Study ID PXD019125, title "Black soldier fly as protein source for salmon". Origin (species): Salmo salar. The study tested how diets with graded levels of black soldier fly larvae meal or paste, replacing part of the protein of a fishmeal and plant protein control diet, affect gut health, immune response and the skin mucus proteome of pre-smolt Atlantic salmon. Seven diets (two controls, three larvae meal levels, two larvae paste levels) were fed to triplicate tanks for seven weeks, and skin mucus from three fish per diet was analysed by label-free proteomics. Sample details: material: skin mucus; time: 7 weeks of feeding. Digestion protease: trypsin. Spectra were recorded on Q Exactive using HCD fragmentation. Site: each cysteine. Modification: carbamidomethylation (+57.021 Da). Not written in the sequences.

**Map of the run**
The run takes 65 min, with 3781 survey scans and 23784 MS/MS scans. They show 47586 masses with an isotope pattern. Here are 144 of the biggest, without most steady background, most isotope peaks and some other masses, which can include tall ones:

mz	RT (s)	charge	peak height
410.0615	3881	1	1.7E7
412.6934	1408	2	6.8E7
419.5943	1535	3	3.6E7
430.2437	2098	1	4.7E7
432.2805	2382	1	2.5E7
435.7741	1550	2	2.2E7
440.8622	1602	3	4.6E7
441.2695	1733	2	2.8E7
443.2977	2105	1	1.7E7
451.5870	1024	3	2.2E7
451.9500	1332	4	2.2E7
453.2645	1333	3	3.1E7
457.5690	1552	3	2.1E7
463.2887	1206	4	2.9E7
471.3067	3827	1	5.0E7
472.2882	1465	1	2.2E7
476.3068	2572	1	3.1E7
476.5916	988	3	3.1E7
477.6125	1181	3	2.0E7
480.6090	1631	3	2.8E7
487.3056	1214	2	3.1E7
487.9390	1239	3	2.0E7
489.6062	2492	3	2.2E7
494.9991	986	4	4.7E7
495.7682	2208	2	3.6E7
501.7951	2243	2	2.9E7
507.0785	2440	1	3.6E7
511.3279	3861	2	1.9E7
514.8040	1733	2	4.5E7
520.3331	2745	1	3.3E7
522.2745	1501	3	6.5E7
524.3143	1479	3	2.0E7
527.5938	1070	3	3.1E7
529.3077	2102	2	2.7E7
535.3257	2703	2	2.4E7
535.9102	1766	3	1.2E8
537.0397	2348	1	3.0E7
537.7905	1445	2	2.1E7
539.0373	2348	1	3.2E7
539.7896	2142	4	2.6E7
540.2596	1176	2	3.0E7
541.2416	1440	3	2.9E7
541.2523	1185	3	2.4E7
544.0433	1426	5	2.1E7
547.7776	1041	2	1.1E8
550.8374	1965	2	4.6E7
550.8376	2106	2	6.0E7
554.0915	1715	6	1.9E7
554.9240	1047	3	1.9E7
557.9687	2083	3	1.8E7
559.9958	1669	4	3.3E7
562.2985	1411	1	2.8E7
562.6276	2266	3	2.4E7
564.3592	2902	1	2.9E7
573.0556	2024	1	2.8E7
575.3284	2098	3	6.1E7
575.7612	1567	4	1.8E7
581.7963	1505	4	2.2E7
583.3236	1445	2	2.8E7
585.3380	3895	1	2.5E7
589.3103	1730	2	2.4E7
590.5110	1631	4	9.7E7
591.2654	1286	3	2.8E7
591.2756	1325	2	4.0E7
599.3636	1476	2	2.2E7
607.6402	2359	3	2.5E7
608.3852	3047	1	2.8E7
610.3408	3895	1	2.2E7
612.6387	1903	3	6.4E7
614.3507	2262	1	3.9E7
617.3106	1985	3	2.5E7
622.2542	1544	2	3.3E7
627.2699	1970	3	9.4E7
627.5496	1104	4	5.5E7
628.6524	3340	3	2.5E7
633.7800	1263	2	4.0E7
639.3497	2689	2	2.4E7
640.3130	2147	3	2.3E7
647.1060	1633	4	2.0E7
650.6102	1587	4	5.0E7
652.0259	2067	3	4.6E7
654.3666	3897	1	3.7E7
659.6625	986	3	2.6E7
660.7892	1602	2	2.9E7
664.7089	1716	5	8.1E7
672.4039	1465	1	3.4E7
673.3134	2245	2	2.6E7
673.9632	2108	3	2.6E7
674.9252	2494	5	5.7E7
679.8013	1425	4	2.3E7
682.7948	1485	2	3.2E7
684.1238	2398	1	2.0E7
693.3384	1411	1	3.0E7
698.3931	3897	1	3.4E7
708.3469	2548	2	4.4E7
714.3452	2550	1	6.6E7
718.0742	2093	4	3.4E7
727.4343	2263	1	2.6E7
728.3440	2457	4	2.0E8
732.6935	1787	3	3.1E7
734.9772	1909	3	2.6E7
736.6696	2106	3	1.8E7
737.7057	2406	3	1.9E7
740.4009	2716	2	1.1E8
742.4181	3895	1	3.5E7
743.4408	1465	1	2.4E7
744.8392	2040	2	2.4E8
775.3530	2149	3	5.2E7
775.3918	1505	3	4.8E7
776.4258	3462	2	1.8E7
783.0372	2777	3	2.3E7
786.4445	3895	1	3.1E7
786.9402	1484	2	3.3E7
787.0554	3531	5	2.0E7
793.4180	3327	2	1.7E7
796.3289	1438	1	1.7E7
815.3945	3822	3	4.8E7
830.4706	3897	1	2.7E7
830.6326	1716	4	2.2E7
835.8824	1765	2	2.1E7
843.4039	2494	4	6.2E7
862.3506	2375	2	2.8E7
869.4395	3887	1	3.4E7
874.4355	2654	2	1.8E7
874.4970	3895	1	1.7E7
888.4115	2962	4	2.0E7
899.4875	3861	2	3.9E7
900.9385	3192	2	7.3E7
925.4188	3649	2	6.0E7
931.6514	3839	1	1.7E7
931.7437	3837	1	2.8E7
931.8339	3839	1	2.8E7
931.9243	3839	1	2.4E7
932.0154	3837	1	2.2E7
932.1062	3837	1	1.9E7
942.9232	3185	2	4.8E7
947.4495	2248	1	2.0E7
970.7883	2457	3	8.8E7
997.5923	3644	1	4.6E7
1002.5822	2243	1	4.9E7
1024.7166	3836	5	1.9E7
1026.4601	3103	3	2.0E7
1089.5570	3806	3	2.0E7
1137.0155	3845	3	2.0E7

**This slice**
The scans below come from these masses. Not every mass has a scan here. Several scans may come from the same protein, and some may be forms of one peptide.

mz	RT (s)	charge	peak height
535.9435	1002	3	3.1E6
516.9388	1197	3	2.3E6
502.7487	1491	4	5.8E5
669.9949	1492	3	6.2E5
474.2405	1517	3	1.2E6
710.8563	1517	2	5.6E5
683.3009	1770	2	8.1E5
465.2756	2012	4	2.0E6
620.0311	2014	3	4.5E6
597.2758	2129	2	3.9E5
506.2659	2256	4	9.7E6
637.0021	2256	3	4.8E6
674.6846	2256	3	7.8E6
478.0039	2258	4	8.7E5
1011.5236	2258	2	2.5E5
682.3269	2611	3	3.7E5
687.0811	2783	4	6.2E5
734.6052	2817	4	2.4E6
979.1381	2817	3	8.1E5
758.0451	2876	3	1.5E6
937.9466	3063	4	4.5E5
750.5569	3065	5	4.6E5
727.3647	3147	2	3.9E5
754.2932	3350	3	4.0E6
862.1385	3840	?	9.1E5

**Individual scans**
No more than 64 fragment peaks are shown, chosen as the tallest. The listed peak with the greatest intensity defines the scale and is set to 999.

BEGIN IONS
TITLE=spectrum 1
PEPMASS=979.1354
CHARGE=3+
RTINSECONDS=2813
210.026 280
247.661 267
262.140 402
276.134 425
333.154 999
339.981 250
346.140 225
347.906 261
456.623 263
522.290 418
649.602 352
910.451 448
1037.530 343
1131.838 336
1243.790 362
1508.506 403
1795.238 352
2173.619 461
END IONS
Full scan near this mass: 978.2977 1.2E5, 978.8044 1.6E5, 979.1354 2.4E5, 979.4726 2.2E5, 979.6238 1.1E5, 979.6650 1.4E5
Explained peaks:
ion	m/z
y2 +DK	262.14
y4 +FI	522.29
y8	910.45
b2 +FQ	276.13
b3 +G	333.15
Match: FQGLKFEWQVNDMSDAKDSSVFIDK at M+1
P(correct): 0.50
Competing matches: FQGLKFEWQVN(deam)DMSDAKDSSVFIDK [0.05]

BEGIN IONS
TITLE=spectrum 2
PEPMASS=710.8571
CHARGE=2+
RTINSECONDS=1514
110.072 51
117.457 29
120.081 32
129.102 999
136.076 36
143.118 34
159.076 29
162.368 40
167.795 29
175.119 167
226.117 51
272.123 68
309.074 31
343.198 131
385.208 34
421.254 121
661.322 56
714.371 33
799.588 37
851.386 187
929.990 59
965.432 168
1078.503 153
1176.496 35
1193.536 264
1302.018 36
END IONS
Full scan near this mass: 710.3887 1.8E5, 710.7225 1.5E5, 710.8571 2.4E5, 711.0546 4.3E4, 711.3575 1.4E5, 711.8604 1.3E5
Explained peaks:
ion	m/z
y1 +R	175.12
y3 +VF	421.25
y7	851.39
y8 +N	965.43
y9 +L	1078.50
y10 +D	1193.54
y11(2+) +K	661.32
b3 +VKD	343.20
y10-NH3	1176.50
imm F	120.08
Match: VKDLNGEEDVFR
P(correct): 0.99
Competing matches: none close

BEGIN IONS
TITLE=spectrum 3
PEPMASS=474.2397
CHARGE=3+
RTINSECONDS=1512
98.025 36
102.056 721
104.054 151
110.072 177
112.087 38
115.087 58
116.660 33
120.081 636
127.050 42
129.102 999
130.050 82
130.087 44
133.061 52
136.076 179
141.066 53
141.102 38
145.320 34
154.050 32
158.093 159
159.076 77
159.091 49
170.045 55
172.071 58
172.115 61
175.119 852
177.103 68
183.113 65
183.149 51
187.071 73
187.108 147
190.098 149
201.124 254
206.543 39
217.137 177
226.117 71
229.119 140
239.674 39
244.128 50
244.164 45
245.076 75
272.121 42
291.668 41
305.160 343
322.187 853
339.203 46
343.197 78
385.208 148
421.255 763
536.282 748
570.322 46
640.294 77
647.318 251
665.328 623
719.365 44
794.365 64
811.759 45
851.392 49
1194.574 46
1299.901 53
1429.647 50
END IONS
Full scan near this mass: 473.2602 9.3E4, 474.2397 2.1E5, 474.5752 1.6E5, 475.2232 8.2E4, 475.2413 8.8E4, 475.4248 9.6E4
Same neutral mass as scan 2, at another charge and at about the same time. The peaks in common include scan 2's b3, y1, y3 and y7.
Explained peaks:
ion	m/z
y1 +R	175.12
y2 +F	322.19
y3 +V	421.26
y4 +D	536.28
y5 +E	665.33
y6 +E	794.37
y7 +G	851.39
b3 +VKD	343.20
b5 +LN	570.32
y1-NH3	158.09
y2-NH3	305.16
y5-H2O	647.32
int GE-CO	159.08
int NG	172.07
int GE	187.07
int DL-CO	201.12
int DL	229.12
int KD	244.13
int ED	245.08
imm E	102.06
imm R-NH3	112.09
imm F	120.08
Match: VKDLNGEEDVFR
P(correct): 0.98
Competing matches: none close

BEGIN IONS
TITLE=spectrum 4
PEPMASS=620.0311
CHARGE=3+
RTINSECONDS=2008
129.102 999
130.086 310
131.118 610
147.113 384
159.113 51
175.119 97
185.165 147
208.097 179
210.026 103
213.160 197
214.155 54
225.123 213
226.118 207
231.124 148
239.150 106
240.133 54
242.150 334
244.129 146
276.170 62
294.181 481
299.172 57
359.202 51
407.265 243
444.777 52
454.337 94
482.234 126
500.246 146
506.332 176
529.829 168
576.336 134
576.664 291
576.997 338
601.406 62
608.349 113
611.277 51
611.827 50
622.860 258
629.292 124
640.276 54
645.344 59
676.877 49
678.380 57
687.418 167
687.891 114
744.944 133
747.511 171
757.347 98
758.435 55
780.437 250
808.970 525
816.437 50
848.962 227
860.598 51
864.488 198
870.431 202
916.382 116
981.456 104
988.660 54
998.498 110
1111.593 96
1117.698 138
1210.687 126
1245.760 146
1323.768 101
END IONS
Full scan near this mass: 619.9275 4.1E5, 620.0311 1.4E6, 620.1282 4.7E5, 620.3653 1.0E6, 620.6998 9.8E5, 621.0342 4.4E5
Explained peaks:
ion	m/z
y1 +K	147.11
y2 +F	294.18
y3 +L	407.27
y4 +V	506.33
y6 +KL	747.51
y7 +L	860.60
y8 +Q	988.66
y9 +E	1117.70
y10 +Q	1245.76
y12(2+) +DK	744.94
y14(2+) +GA	808.97
b2 +LQ	242.15
b3 +G	299.17
b8	870.43
b9 +Q	998.50
b12(2+) +LKL	676.88
y1-H2O	129.10
y1-NH3	130.09
y2-H2O	276.17
y15-NH3(2+)	864.49
b2-NH3	225.12
b9-NH3	981.46
b11-NH3(2+)	611.83
a2	214.16
int LV-CO	185.17
int LV	213.16
int DK	244.13
int LKLV	454.34
Match: LQGADKQEQLKLVLFK
P(correct): 0.99
Competing matches: none close

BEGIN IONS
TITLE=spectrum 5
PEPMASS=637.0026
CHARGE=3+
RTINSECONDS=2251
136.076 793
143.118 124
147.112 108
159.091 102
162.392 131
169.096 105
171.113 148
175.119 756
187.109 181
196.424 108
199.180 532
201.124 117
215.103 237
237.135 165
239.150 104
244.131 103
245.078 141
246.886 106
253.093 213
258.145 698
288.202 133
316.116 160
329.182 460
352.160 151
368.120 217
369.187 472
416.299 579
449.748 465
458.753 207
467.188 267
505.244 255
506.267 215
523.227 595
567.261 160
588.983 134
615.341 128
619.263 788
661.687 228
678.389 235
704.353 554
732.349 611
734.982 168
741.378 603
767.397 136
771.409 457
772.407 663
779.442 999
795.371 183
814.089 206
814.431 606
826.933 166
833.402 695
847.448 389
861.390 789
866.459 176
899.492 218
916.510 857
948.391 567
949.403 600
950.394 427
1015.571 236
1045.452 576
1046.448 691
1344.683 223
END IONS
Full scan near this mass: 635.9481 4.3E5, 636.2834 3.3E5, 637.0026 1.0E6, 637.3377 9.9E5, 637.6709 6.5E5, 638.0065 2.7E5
Explained peaks:
ion	m/z
y1 +R	175.12
y2 +I	288.20
y3 +K	416.30
y5 +FD	678.39
y6 +T	779.44
y7 +H	916.51
y7(2+)	458.75
y8 +V	1015.57
y10(2+) +DV	615.34
y11 +D	1344.68
y12(2+) +H	741.38
y15(3+) +IAV	588.98
b3 +SGI	258.15
b4 +A	329.18
b8	795.37
y7-H2O(2+)	449.75
int VHD	352.16
int HDD	368.12
int VHDD	467.19
Match: SGIAVHDDVVHTFDKIR
P(correct): 0.99
Competing matches: none close

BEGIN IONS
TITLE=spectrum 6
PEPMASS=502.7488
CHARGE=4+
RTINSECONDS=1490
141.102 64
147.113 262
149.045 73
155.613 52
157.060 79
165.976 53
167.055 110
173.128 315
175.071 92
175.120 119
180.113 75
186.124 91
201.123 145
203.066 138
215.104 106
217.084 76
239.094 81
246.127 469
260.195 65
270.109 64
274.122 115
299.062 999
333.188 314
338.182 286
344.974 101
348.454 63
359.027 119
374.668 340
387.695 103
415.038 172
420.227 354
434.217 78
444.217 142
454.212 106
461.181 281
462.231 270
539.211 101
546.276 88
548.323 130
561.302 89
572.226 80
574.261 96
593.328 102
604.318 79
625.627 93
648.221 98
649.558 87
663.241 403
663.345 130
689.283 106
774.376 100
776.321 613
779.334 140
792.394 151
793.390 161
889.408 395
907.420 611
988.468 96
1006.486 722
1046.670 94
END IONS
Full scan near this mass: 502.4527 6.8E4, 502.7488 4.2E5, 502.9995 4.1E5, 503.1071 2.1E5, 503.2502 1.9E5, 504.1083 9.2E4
Explained peaks:
ion	m/z
y1 +K	147.11
y2 +L	260.20
y3 +C	420.23
y4 +K	548.32
y5 +D	663.35
y6 +E	792.39
y7 +D	907.42
y7(2+)	454.21
y8 +V	1006.49
b2 +IS	201.12
b7	776.32
b8 +I	889.41
y6-H2O	774.38
y6-H2O(2+)	387.70
y8-H2O	988.47
a2	173.13
int DGKC	461.18
Match: ISDDGKCIIVDEDKCLK
P(correct): 0.99
Competing matches: none close

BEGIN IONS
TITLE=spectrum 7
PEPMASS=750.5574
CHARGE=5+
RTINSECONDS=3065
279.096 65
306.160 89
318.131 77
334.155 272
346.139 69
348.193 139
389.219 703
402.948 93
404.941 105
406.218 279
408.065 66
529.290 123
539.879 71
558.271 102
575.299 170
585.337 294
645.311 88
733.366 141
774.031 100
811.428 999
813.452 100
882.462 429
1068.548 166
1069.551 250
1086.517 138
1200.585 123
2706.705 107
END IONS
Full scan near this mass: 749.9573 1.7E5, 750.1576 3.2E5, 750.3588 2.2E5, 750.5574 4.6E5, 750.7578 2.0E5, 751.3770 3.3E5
Explained peaks:
ion	m/z
y5	585.34
y7 +PE	811.43
y7(2+)	406.22
y8 +A	882.46
y9 +W	1068.55
b3 +YAL	348.19
int YD	279.10
y9+i	1069.55
Match: YALYDCSWESKDSPKEDLVFIMWAPEHSTIK at M+3
P(correct): 0.60
Competing matches: none close

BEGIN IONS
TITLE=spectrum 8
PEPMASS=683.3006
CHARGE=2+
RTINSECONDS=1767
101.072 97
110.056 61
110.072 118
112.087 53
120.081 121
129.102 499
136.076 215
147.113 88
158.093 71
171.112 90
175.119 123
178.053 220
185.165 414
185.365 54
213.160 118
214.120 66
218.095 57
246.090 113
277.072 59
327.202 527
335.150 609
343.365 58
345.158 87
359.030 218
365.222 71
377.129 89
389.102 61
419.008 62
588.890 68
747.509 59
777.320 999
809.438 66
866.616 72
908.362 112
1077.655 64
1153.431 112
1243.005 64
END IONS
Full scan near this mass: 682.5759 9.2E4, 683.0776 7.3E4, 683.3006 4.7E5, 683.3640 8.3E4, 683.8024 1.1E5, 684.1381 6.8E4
Explained peaks:
ion	m/z
y1 +R	175.12
y2 +C	335.15
y6	777.32
y7 +M	908.36
b2 +IV	213.16
b3 +N	327.20
y1-NH3	158.09
a2	185.17
int VN	214.12
int NM-CO	218.10
int NM	246.09
int VNM	345.16
int NMM	377.13
imm R-NH3	112.09
Match: IVNMMPTEDCR
P(correct): 0.99
Competing matches: none close

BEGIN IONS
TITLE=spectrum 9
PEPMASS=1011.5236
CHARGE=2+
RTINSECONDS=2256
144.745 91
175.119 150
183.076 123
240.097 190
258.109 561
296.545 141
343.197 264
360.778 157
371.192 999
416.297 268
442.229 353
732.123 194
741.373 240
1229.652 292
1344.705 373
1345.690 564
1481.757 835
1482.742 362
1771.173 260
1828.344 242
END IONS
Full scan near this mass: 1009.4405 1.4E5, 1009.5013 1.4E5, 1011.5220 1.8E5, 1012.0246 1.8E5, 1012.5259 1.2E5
Against scan 5, the neutral mass is about 113.05 Da heavier. The two peak together, so the shorter may have broken off the longer in the ion source. Recurring here: that scan's y1, y3 and y12(2+). Moved by the same mass: that scan's b3 to 371.19 (b4 here), b4 to 442.23 (b5 here).
Explained peaks:
ion	m/z
y1 +R	175.12
y3 +KI	416.30
y10	1229.65
y12 +HD	1481.76
y12(2+)	741.37
b3 +(ac)-ASG	258.11
b4 +I	371.19
b5 +A	442.23
b2-H2O	183.08
b3-H2O	240.10
a4	343.20
Match: (ac)-ASGIAVHDDVVHTFDKIR
P(correct): 0.90
Competing matches: none close

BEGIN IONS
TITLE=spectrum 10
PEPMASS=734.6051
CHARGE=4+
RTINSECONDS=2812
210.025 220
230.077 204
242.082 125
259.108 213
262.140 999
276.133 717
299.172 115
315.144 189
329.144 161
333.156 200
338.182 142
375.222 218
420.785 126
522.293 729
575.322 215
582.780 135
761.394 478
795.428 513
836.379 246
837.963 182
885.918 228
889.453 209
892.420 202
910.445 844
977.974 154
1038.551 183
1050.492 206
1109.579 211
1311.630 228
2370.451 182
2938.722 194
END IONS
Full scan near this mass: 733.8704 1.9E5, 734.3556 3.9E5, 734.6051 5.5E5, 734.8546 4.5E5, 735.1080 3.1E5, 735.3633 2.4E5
Explained peaks:
ion	m/z
y2 +DK	262.14
y3 +I	375.22
y4 +F	522.29
y7 +SSV	795.43
y8 +D	910.45
y9 +K	1038.55
y10 +A	1109.58
y12 +SD	1311.63
y15(2+) +NDM	836.38
y16(2+) +V	885.92
b2 +FQ	276.13
b3 +G	333.16
b2-NH3	259.11
b3-H2O	315.14
int ND	230.08
int QGL	299.17
int VND	329.14
Match: FQGLKFEWQVNDMSDAKDSSVFIDK at M+1
P(correct): 0.98
Competing matches: none close

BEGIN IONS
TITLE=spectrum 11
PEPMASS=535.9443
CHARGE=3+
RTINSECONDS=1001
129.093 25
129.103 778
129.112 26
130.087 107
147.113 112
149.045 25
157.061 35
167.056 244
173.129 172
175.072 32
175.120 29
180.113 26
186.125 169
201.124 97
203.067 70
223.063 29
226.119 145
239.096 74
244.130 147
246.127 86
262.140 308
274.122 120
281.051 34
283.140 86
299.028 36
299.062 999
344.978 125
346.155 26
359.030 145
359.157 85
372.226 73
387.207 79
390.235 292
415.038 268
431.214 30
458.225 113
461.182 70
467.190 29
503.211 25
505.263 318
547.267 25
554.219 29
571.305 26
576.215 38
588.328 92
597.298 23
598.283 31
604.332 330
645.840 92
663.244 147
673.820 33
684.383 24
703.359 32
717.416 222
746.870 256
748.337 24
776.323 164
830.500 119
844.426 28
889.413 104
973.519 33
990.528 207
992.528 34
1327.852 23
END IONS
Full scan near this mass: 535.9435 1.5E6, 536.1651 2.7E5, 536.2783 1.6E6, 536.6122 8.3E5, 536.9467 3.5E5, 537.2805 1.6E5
Explained peaks:
ion	m/z
y1 +K	147.11
y2 +D	262.14
y3 +K	390.24
y4 +D	505.26
y5 +V	604.33
y6 +I	717.42
y7 +I	830.50
y8 +C	990.53
y10(2+) +GK	588.33
y11(2+) +D	645.84
y12(2+) +D	703.36
y13(2+) +S	746.87
b2 +IS	201.12
b7	776.32
b8 +I	889.41
y1-H2O	129.10
y1-NH3	130.09
y2-H2O	244.13
y3-H2O	372.23
b6-H2O	598.28
a2	173.13
int SD-CO	175.07
int GK	186.13
int SD	203.07
int CI-CO	246.13
int CI	274.12
int GKC	346.16
int DKD	359.16
int CII	387.21
int VDKD	458.23
int DGKC	461.18
Match: ISDDGKCIIVDKDK
P(correct): 0.99
Competing matches: none close

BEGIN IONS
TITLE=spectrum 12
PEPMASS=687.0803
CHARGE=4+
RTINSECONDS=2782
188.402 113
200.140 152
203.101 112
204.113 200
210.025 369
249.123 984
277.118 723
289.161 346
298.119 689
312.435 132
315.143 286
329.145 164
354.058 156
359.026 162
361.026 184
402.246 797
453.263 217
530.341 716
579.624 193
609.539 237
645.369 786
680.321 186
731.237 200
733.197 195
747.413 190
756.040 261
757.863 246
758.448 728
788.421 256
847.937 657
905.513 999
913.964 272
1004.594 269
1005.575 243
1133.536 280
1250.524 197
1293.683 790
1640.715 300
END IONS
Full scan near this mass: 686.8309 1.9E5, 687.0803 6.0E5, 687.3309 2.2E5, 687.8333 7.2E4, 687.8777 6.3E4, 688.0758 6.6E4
Explained peaks:
ion	m/z
y3 +GGR	289.16
y4 +L	402.25
y5 +K	530.34
y6 +D	645.37
y7 +I	758.45
y8 +F	905.51
y8(2+)	453.26
y9 +V	1004.59
y12 +DSS	1293.68
y16(2+)	847.94
b2 +FE	277.12
a2	249.12
int AK	200.14
int WQ	315.14
int VND	329.15
Match: FEWQVNDMSDAKDSSVFIDKLGGR at M+1
P(correct): 0.90
Competing matches: none close

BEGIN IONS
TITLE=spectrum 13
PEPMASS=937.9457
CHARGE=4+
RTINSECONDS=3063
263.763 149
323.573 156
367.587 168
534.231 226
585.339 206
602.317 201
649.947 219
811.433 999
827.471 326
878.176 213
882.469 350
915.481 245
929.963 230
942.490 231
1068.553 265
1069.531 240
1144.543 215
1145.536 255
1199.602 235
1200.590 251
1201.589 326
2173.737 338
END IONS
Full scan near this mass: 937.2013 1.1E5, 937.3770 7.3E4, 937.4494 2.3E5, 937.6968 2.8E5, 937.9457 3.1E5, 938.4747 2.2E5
Explained peaks:
ion	m/z
y5	585.34
y7 +PE	811.43
y8 +A	882.47
y9 +W	1068.55
y10 +M	1199.60
Match: YALYDCSWESKDSPKEDLVFIMWAPEHSTIK at M+3
P(correct): 0.60
Competing matches: none close

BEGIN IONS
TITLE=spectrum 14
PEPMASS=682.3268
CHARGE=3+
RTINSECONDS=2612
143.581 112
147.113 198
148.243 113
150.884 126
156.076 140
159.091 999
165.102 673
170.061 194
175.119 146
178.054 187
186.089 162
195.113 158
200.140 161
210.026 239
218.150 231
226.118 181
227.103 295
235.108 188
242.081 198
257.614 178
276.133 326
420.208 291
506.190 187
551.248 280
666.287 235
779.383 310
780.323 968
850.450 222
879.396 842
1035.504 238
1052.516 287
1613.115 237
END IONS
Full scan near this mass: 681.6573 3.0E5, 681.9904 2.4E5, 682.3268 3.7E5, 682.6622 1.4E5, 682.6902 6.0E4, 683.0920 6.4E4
Explained peaks:
ion	m/z
y1 +K	147.11
y2 +A	218.15
y4 +SD	420.21
y5 +M	551.25
y7 +ND	780.32
y8 +V	879.40
b2 +FQ	276.13
b7	850.45
y2-H2O	200.14
int QG	186.09
imm W	159.09
Match: FQGLKFEWQVNDMSDAK at M+2
P(correct): 0.99
Competing matches: none close

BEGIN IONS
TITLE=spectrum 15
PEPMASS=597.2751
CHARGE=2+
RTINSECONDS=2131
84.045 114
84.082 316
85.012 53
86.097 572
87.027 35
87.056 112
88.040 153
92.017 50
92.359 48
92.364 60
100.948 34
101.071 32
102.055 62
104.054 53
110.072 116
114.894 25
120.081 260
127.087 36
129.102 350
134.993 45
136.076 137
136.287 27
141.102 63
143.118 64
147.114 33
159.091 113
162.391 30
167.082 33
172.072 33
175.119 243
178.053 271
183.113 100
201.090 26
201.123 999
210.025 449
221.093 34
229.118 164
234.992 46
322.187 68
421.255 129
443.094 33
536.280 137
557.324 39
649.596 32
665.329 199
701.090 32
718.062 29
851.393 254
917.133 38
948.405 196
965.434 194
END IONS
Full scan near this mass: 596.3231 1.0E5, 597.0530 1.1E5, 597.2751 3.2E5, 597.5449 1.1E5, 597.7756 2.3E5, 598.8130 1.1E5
Relative to scan 3, the neutral mass is about 227.16 Da lighter. The peaks in common include scan 3's y1, y2, y3, y4, y5 and y7.
Explained peaks:
ion	m/z
y1 +R	175.12
y2 +F	322.19
y3 +V	421.26
y4 +D	536.28
y5 +E	665.33
y7 +GE	851.39
y8 +N	965.43
b2 +DL	229.12
y8-NH3	948.41
a1	88.04
a2	201.12
int NG	172.07
imm E-H2O	84.05
imm L/I	86.10
imm N	87.06
imm E	102.06
imm F	120.08
Match: DLNGEEDVFR
P(correct): 0.99
Competing matches: none close

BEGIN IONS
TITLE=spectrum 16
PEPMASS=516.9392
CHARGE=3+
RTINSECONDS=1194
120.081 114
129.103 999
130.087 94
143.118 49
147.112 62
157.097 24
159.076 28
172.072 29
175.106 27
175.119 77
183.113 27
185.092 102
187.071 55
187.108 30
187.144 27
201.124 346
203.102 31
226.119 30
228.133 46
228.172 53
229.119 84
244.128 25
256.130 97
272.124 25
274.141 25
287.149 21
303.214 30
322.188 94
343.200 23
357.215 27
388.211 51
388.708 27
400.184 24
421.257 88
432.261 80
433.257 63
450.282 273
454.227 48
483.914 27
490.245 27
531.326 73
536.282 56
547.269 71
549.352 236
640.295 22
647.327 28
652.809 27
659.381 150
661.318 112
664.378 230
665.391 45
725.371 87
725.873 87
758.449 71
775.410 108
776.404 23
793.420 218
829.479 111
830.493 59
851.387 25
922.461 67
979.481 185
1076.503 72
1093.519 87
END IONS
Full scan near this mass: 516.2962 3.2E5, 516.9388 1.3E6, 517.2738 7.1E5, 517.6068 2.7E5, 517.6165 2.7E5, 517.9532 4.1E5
Compared with scan 2, this peptide measures about 128.10 Da heavier. Recurring here: that scan's b3. Shifted by that mass, divided by the ion's charge: scan 2's y1 to 303.21 (y2 here), y3 to 549.35 (y4 here), y7 to 979.48 (y8 here), y8 to 1093.52 (y9 here), y11(2+) to 725.37 (y12(2+) here).
Explained peaks:
ion	m/z
y1 +K	147.11
y2 +R	303.21
y3 +F	450.28
y4 +V	549.35
y5 +D	664.38
y6 +E	793.42
y7 +E	922.46
y8 +G	979.48
y8(2+)	490.25
y9 +N	1093.52
y9(2+)	547.27
y11(2+) +DL	661.32
y12(2+) +K	725.37
y12(3+)	483.91
b2 +VK	228.17
b3 +D	343.20
y1-H2O	129.10
y1-NH3	130.09
y3-NH3	433.26
y6-H2O	775.41
y6-NH3	776.40
y6-H2O(2+)	388.21
y9-NH3	1076.50
y11-NH3(2+)	652.81
int GE-CO	159.08
int NG	172.07
int GE	187.07
int DL-CO	201.12
int LN	228.13
int DL	229.12
int KD	244.13
int KDL	357.22
int DLNG	400.18
imm F	120.08
y12(2+)+i	725.87
Match: VKDLNGEEDVFRK
P(correct): 0.99
Competing matches: none close

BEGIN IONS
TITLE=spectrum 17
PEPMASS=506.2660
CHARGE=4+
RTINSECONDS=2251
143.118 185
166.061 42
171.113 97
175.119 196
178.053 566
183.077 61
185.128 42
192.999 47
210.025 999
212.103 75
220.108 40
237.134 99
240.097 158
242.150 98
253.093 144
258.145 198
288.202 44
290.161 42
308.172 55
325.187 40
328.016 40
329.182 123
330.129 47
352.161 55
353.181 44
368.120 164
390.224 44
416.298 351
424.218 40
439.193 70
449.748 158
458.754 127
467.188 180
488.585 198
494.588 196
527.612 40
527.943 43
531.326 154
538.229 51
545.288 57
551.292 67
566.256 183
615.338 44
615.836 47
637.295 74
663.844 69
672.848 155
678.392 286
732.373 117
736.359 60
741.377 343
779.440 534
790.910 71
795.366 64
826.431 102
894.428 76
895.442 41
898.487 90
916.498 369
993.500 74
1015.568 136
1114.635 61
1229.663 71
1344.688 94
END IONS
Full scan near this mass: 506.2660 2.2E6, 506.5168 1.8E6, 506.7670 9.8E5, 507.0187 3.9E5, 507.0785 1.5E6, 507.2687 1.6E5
The same neutral mass as scan 9, at another charge and at about the same time. Recurring here: scan 9's y1, y3, y10 and y12(2+).
Explained peaks:
ion	m/z
y1 +R	175.12
y2 +I	288.20
y3 +K	416.30
y4 +D	531.33
y5 +F	678.39
y6 +T	779.44
y6(2+)	390.22
y7 +H	916.50
y7(2+)	458.75
y8 +V	1015.57
y9 +V	1114.64
y10 +D	1229.66
y10(2+)	615.34
y11 +D	1344.69
y11(2+)	672.85
y12(2+) +H	741.38
y12(3+)	494.59
y13(2+) +V	790.91
y13(3+)	527.61
y14(2+) +A	826.43
y14(3+)	551.29
y7-H2O	898.49
y7-H2O(2+)	449.75
y11-H2O(2+)	663.84
y12-H2O(2+)	732.37
b2-H2O	183.08
b3-H2O	240.10
b4-H2O	353.18
b5-H2O	424.22
int GI-CO	143.12
int GI	171.11
int IA	185.13
int VH	237.13
int GIA	242.15
int HD	253.09
int SGI	258.15
int AVH	308.17
int SGIA	329.18
int DDV	330.13
int VHD	352.16
int HDD	368.12
int VHDD	467.19
y13(3+)+i	527.94
y10(2+)+i	615.84
Match: (ac)-ASGIAVHDDVVHTFDKIR
P(correct): 0.99
Competing matches: none close

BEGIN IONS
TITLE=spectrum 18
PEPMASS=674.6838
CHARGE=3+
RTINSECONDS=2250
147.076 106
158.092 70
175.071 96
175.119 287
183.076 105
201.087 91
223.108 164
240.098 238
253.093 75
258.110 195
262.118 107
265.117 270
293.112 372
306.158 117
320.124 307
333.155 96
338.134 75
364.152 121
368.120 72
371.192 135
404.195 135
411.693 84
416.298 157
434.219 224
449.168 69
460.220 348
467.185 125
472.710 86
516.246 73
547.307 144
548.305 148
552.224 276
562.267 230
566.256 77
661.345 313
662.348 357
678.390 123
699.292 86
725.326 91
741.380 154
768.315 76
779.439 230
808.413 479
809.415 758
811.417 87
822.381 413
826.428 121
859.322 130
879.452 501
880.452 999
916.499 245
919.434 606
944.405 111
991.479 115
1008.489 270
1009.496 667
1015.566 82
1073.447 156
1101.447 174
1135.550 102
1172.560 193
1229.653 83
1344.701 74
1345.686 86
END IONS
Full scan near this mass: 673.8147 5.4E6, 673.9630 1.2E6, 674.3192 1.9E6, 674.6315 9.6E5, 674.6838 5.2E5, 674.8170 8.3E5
Same neutral mass as scan 9, at another charge and at about the same time. The peaks in common include scan 9's b3, b4, y1, y3, y10 and y12(2+).
Explained peaks:
ion	m/z
y1 +R	175.12
y3 +KI	416.30
y5 +FD	678.39
y6 +T	779.44
y7 +H	916.50
y8 +V	1015.57
y10 +DV	1229.65
y11 +D	1344.70
y12(2+) +H	741.38
y14(2+) +AV	826.43
b2 +(ac)-AS	201.09
b3 +G	258.11
b4 +I	371.19
y1-NH3	158.09
b2-H2O	183.08
b3-H2O	240.10
Match: (ac)-ASGIAVHDDVVHTFDKIR
P(correct): 0.99
Competing matches: none close
Likely co-fragmented peptide: SSYEAFNIQMR (2+), giving b2 175.07, y2 306.16, b3 338.13, y3 434.22, y5 661.35, y6 808.41, y7 879.45, y8 1008.49

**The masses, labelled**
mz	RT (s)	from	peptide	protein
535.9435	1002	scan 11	ISDDGKCIIVDKDK	COF2
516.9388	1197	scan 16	VKDLNGEEDVFRK	COF2
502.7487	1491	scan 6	ISDDGKCIIVDEDKCLK	a variant or close relative of COF2
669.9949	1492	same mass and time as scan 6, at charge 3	ISDDGKCIIVDEDKCLK	a variant or close relative of COF2
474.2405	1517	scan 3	VKDLNGEEDVFR	COF2
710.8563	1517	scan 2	VKDLNGEEDVFR	COF2
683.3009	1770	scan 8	IVNMMPTEDCR	COF2
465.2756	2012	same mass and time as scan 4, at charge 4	LQGADKQEQLKLVLFK	COF2
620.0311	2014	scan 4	LQGADKQEQLKLVLFK	COF2
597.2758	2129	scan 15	DLNGEEDVFR	COF2
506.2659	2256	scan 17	(ac)-ASGIAVHDDVVHTFDKIR	COF2
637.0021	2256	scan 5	SGIAVHDDVVHTFDKIR	COF2
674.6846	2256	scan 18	(ac)-ASGIAVHDDVVHTFDKIR	COF2
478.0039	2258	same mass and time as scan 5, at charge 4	SGIAVHDDVVHTFDKIR	COF2
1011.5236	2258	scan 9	(ac)-ASGIAVHDDVVHTFDKIR	COF2
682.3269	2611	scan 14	FQGLKFEWQVNDMSDAK at M+2	COF2
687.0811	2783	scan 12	FEWQVNDMSDAKDSSVFIDKLGGR at M+1	COF2
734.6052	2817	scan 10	FQGLKFEWQVNDMSDAKDSSVFIDK at M+1	COF2
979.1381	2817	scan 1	FQGLKFEWQVNDMSDAKDSSVFIDK at M+1 (uncertain)	COF2, if the peptide is right
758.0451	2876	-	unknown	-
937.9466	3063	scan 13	YALYDCSWESKDSPKEDLVFIMWAPEHSTIK at M+3 (uncertain)	COF2, if the peptide is right
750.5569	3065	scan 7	YALYDCSWESKDSPKEDLVFIMWAPEHSTIK at M+3 (uncertain)	COF2, if the peptide is right
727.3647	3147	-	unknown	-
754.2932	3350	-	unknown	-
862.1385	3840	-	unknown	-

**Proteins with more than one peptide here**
- Scans 2, 3, 4, 5, 6, 8, 9, 10, 11, 12, 14, 15, 16, 17 and 18: 12 peptides of Cofilin-2 (COF2, B9ELX6) or of its close relatives. Scans 1, 7 and 13 may belong here too.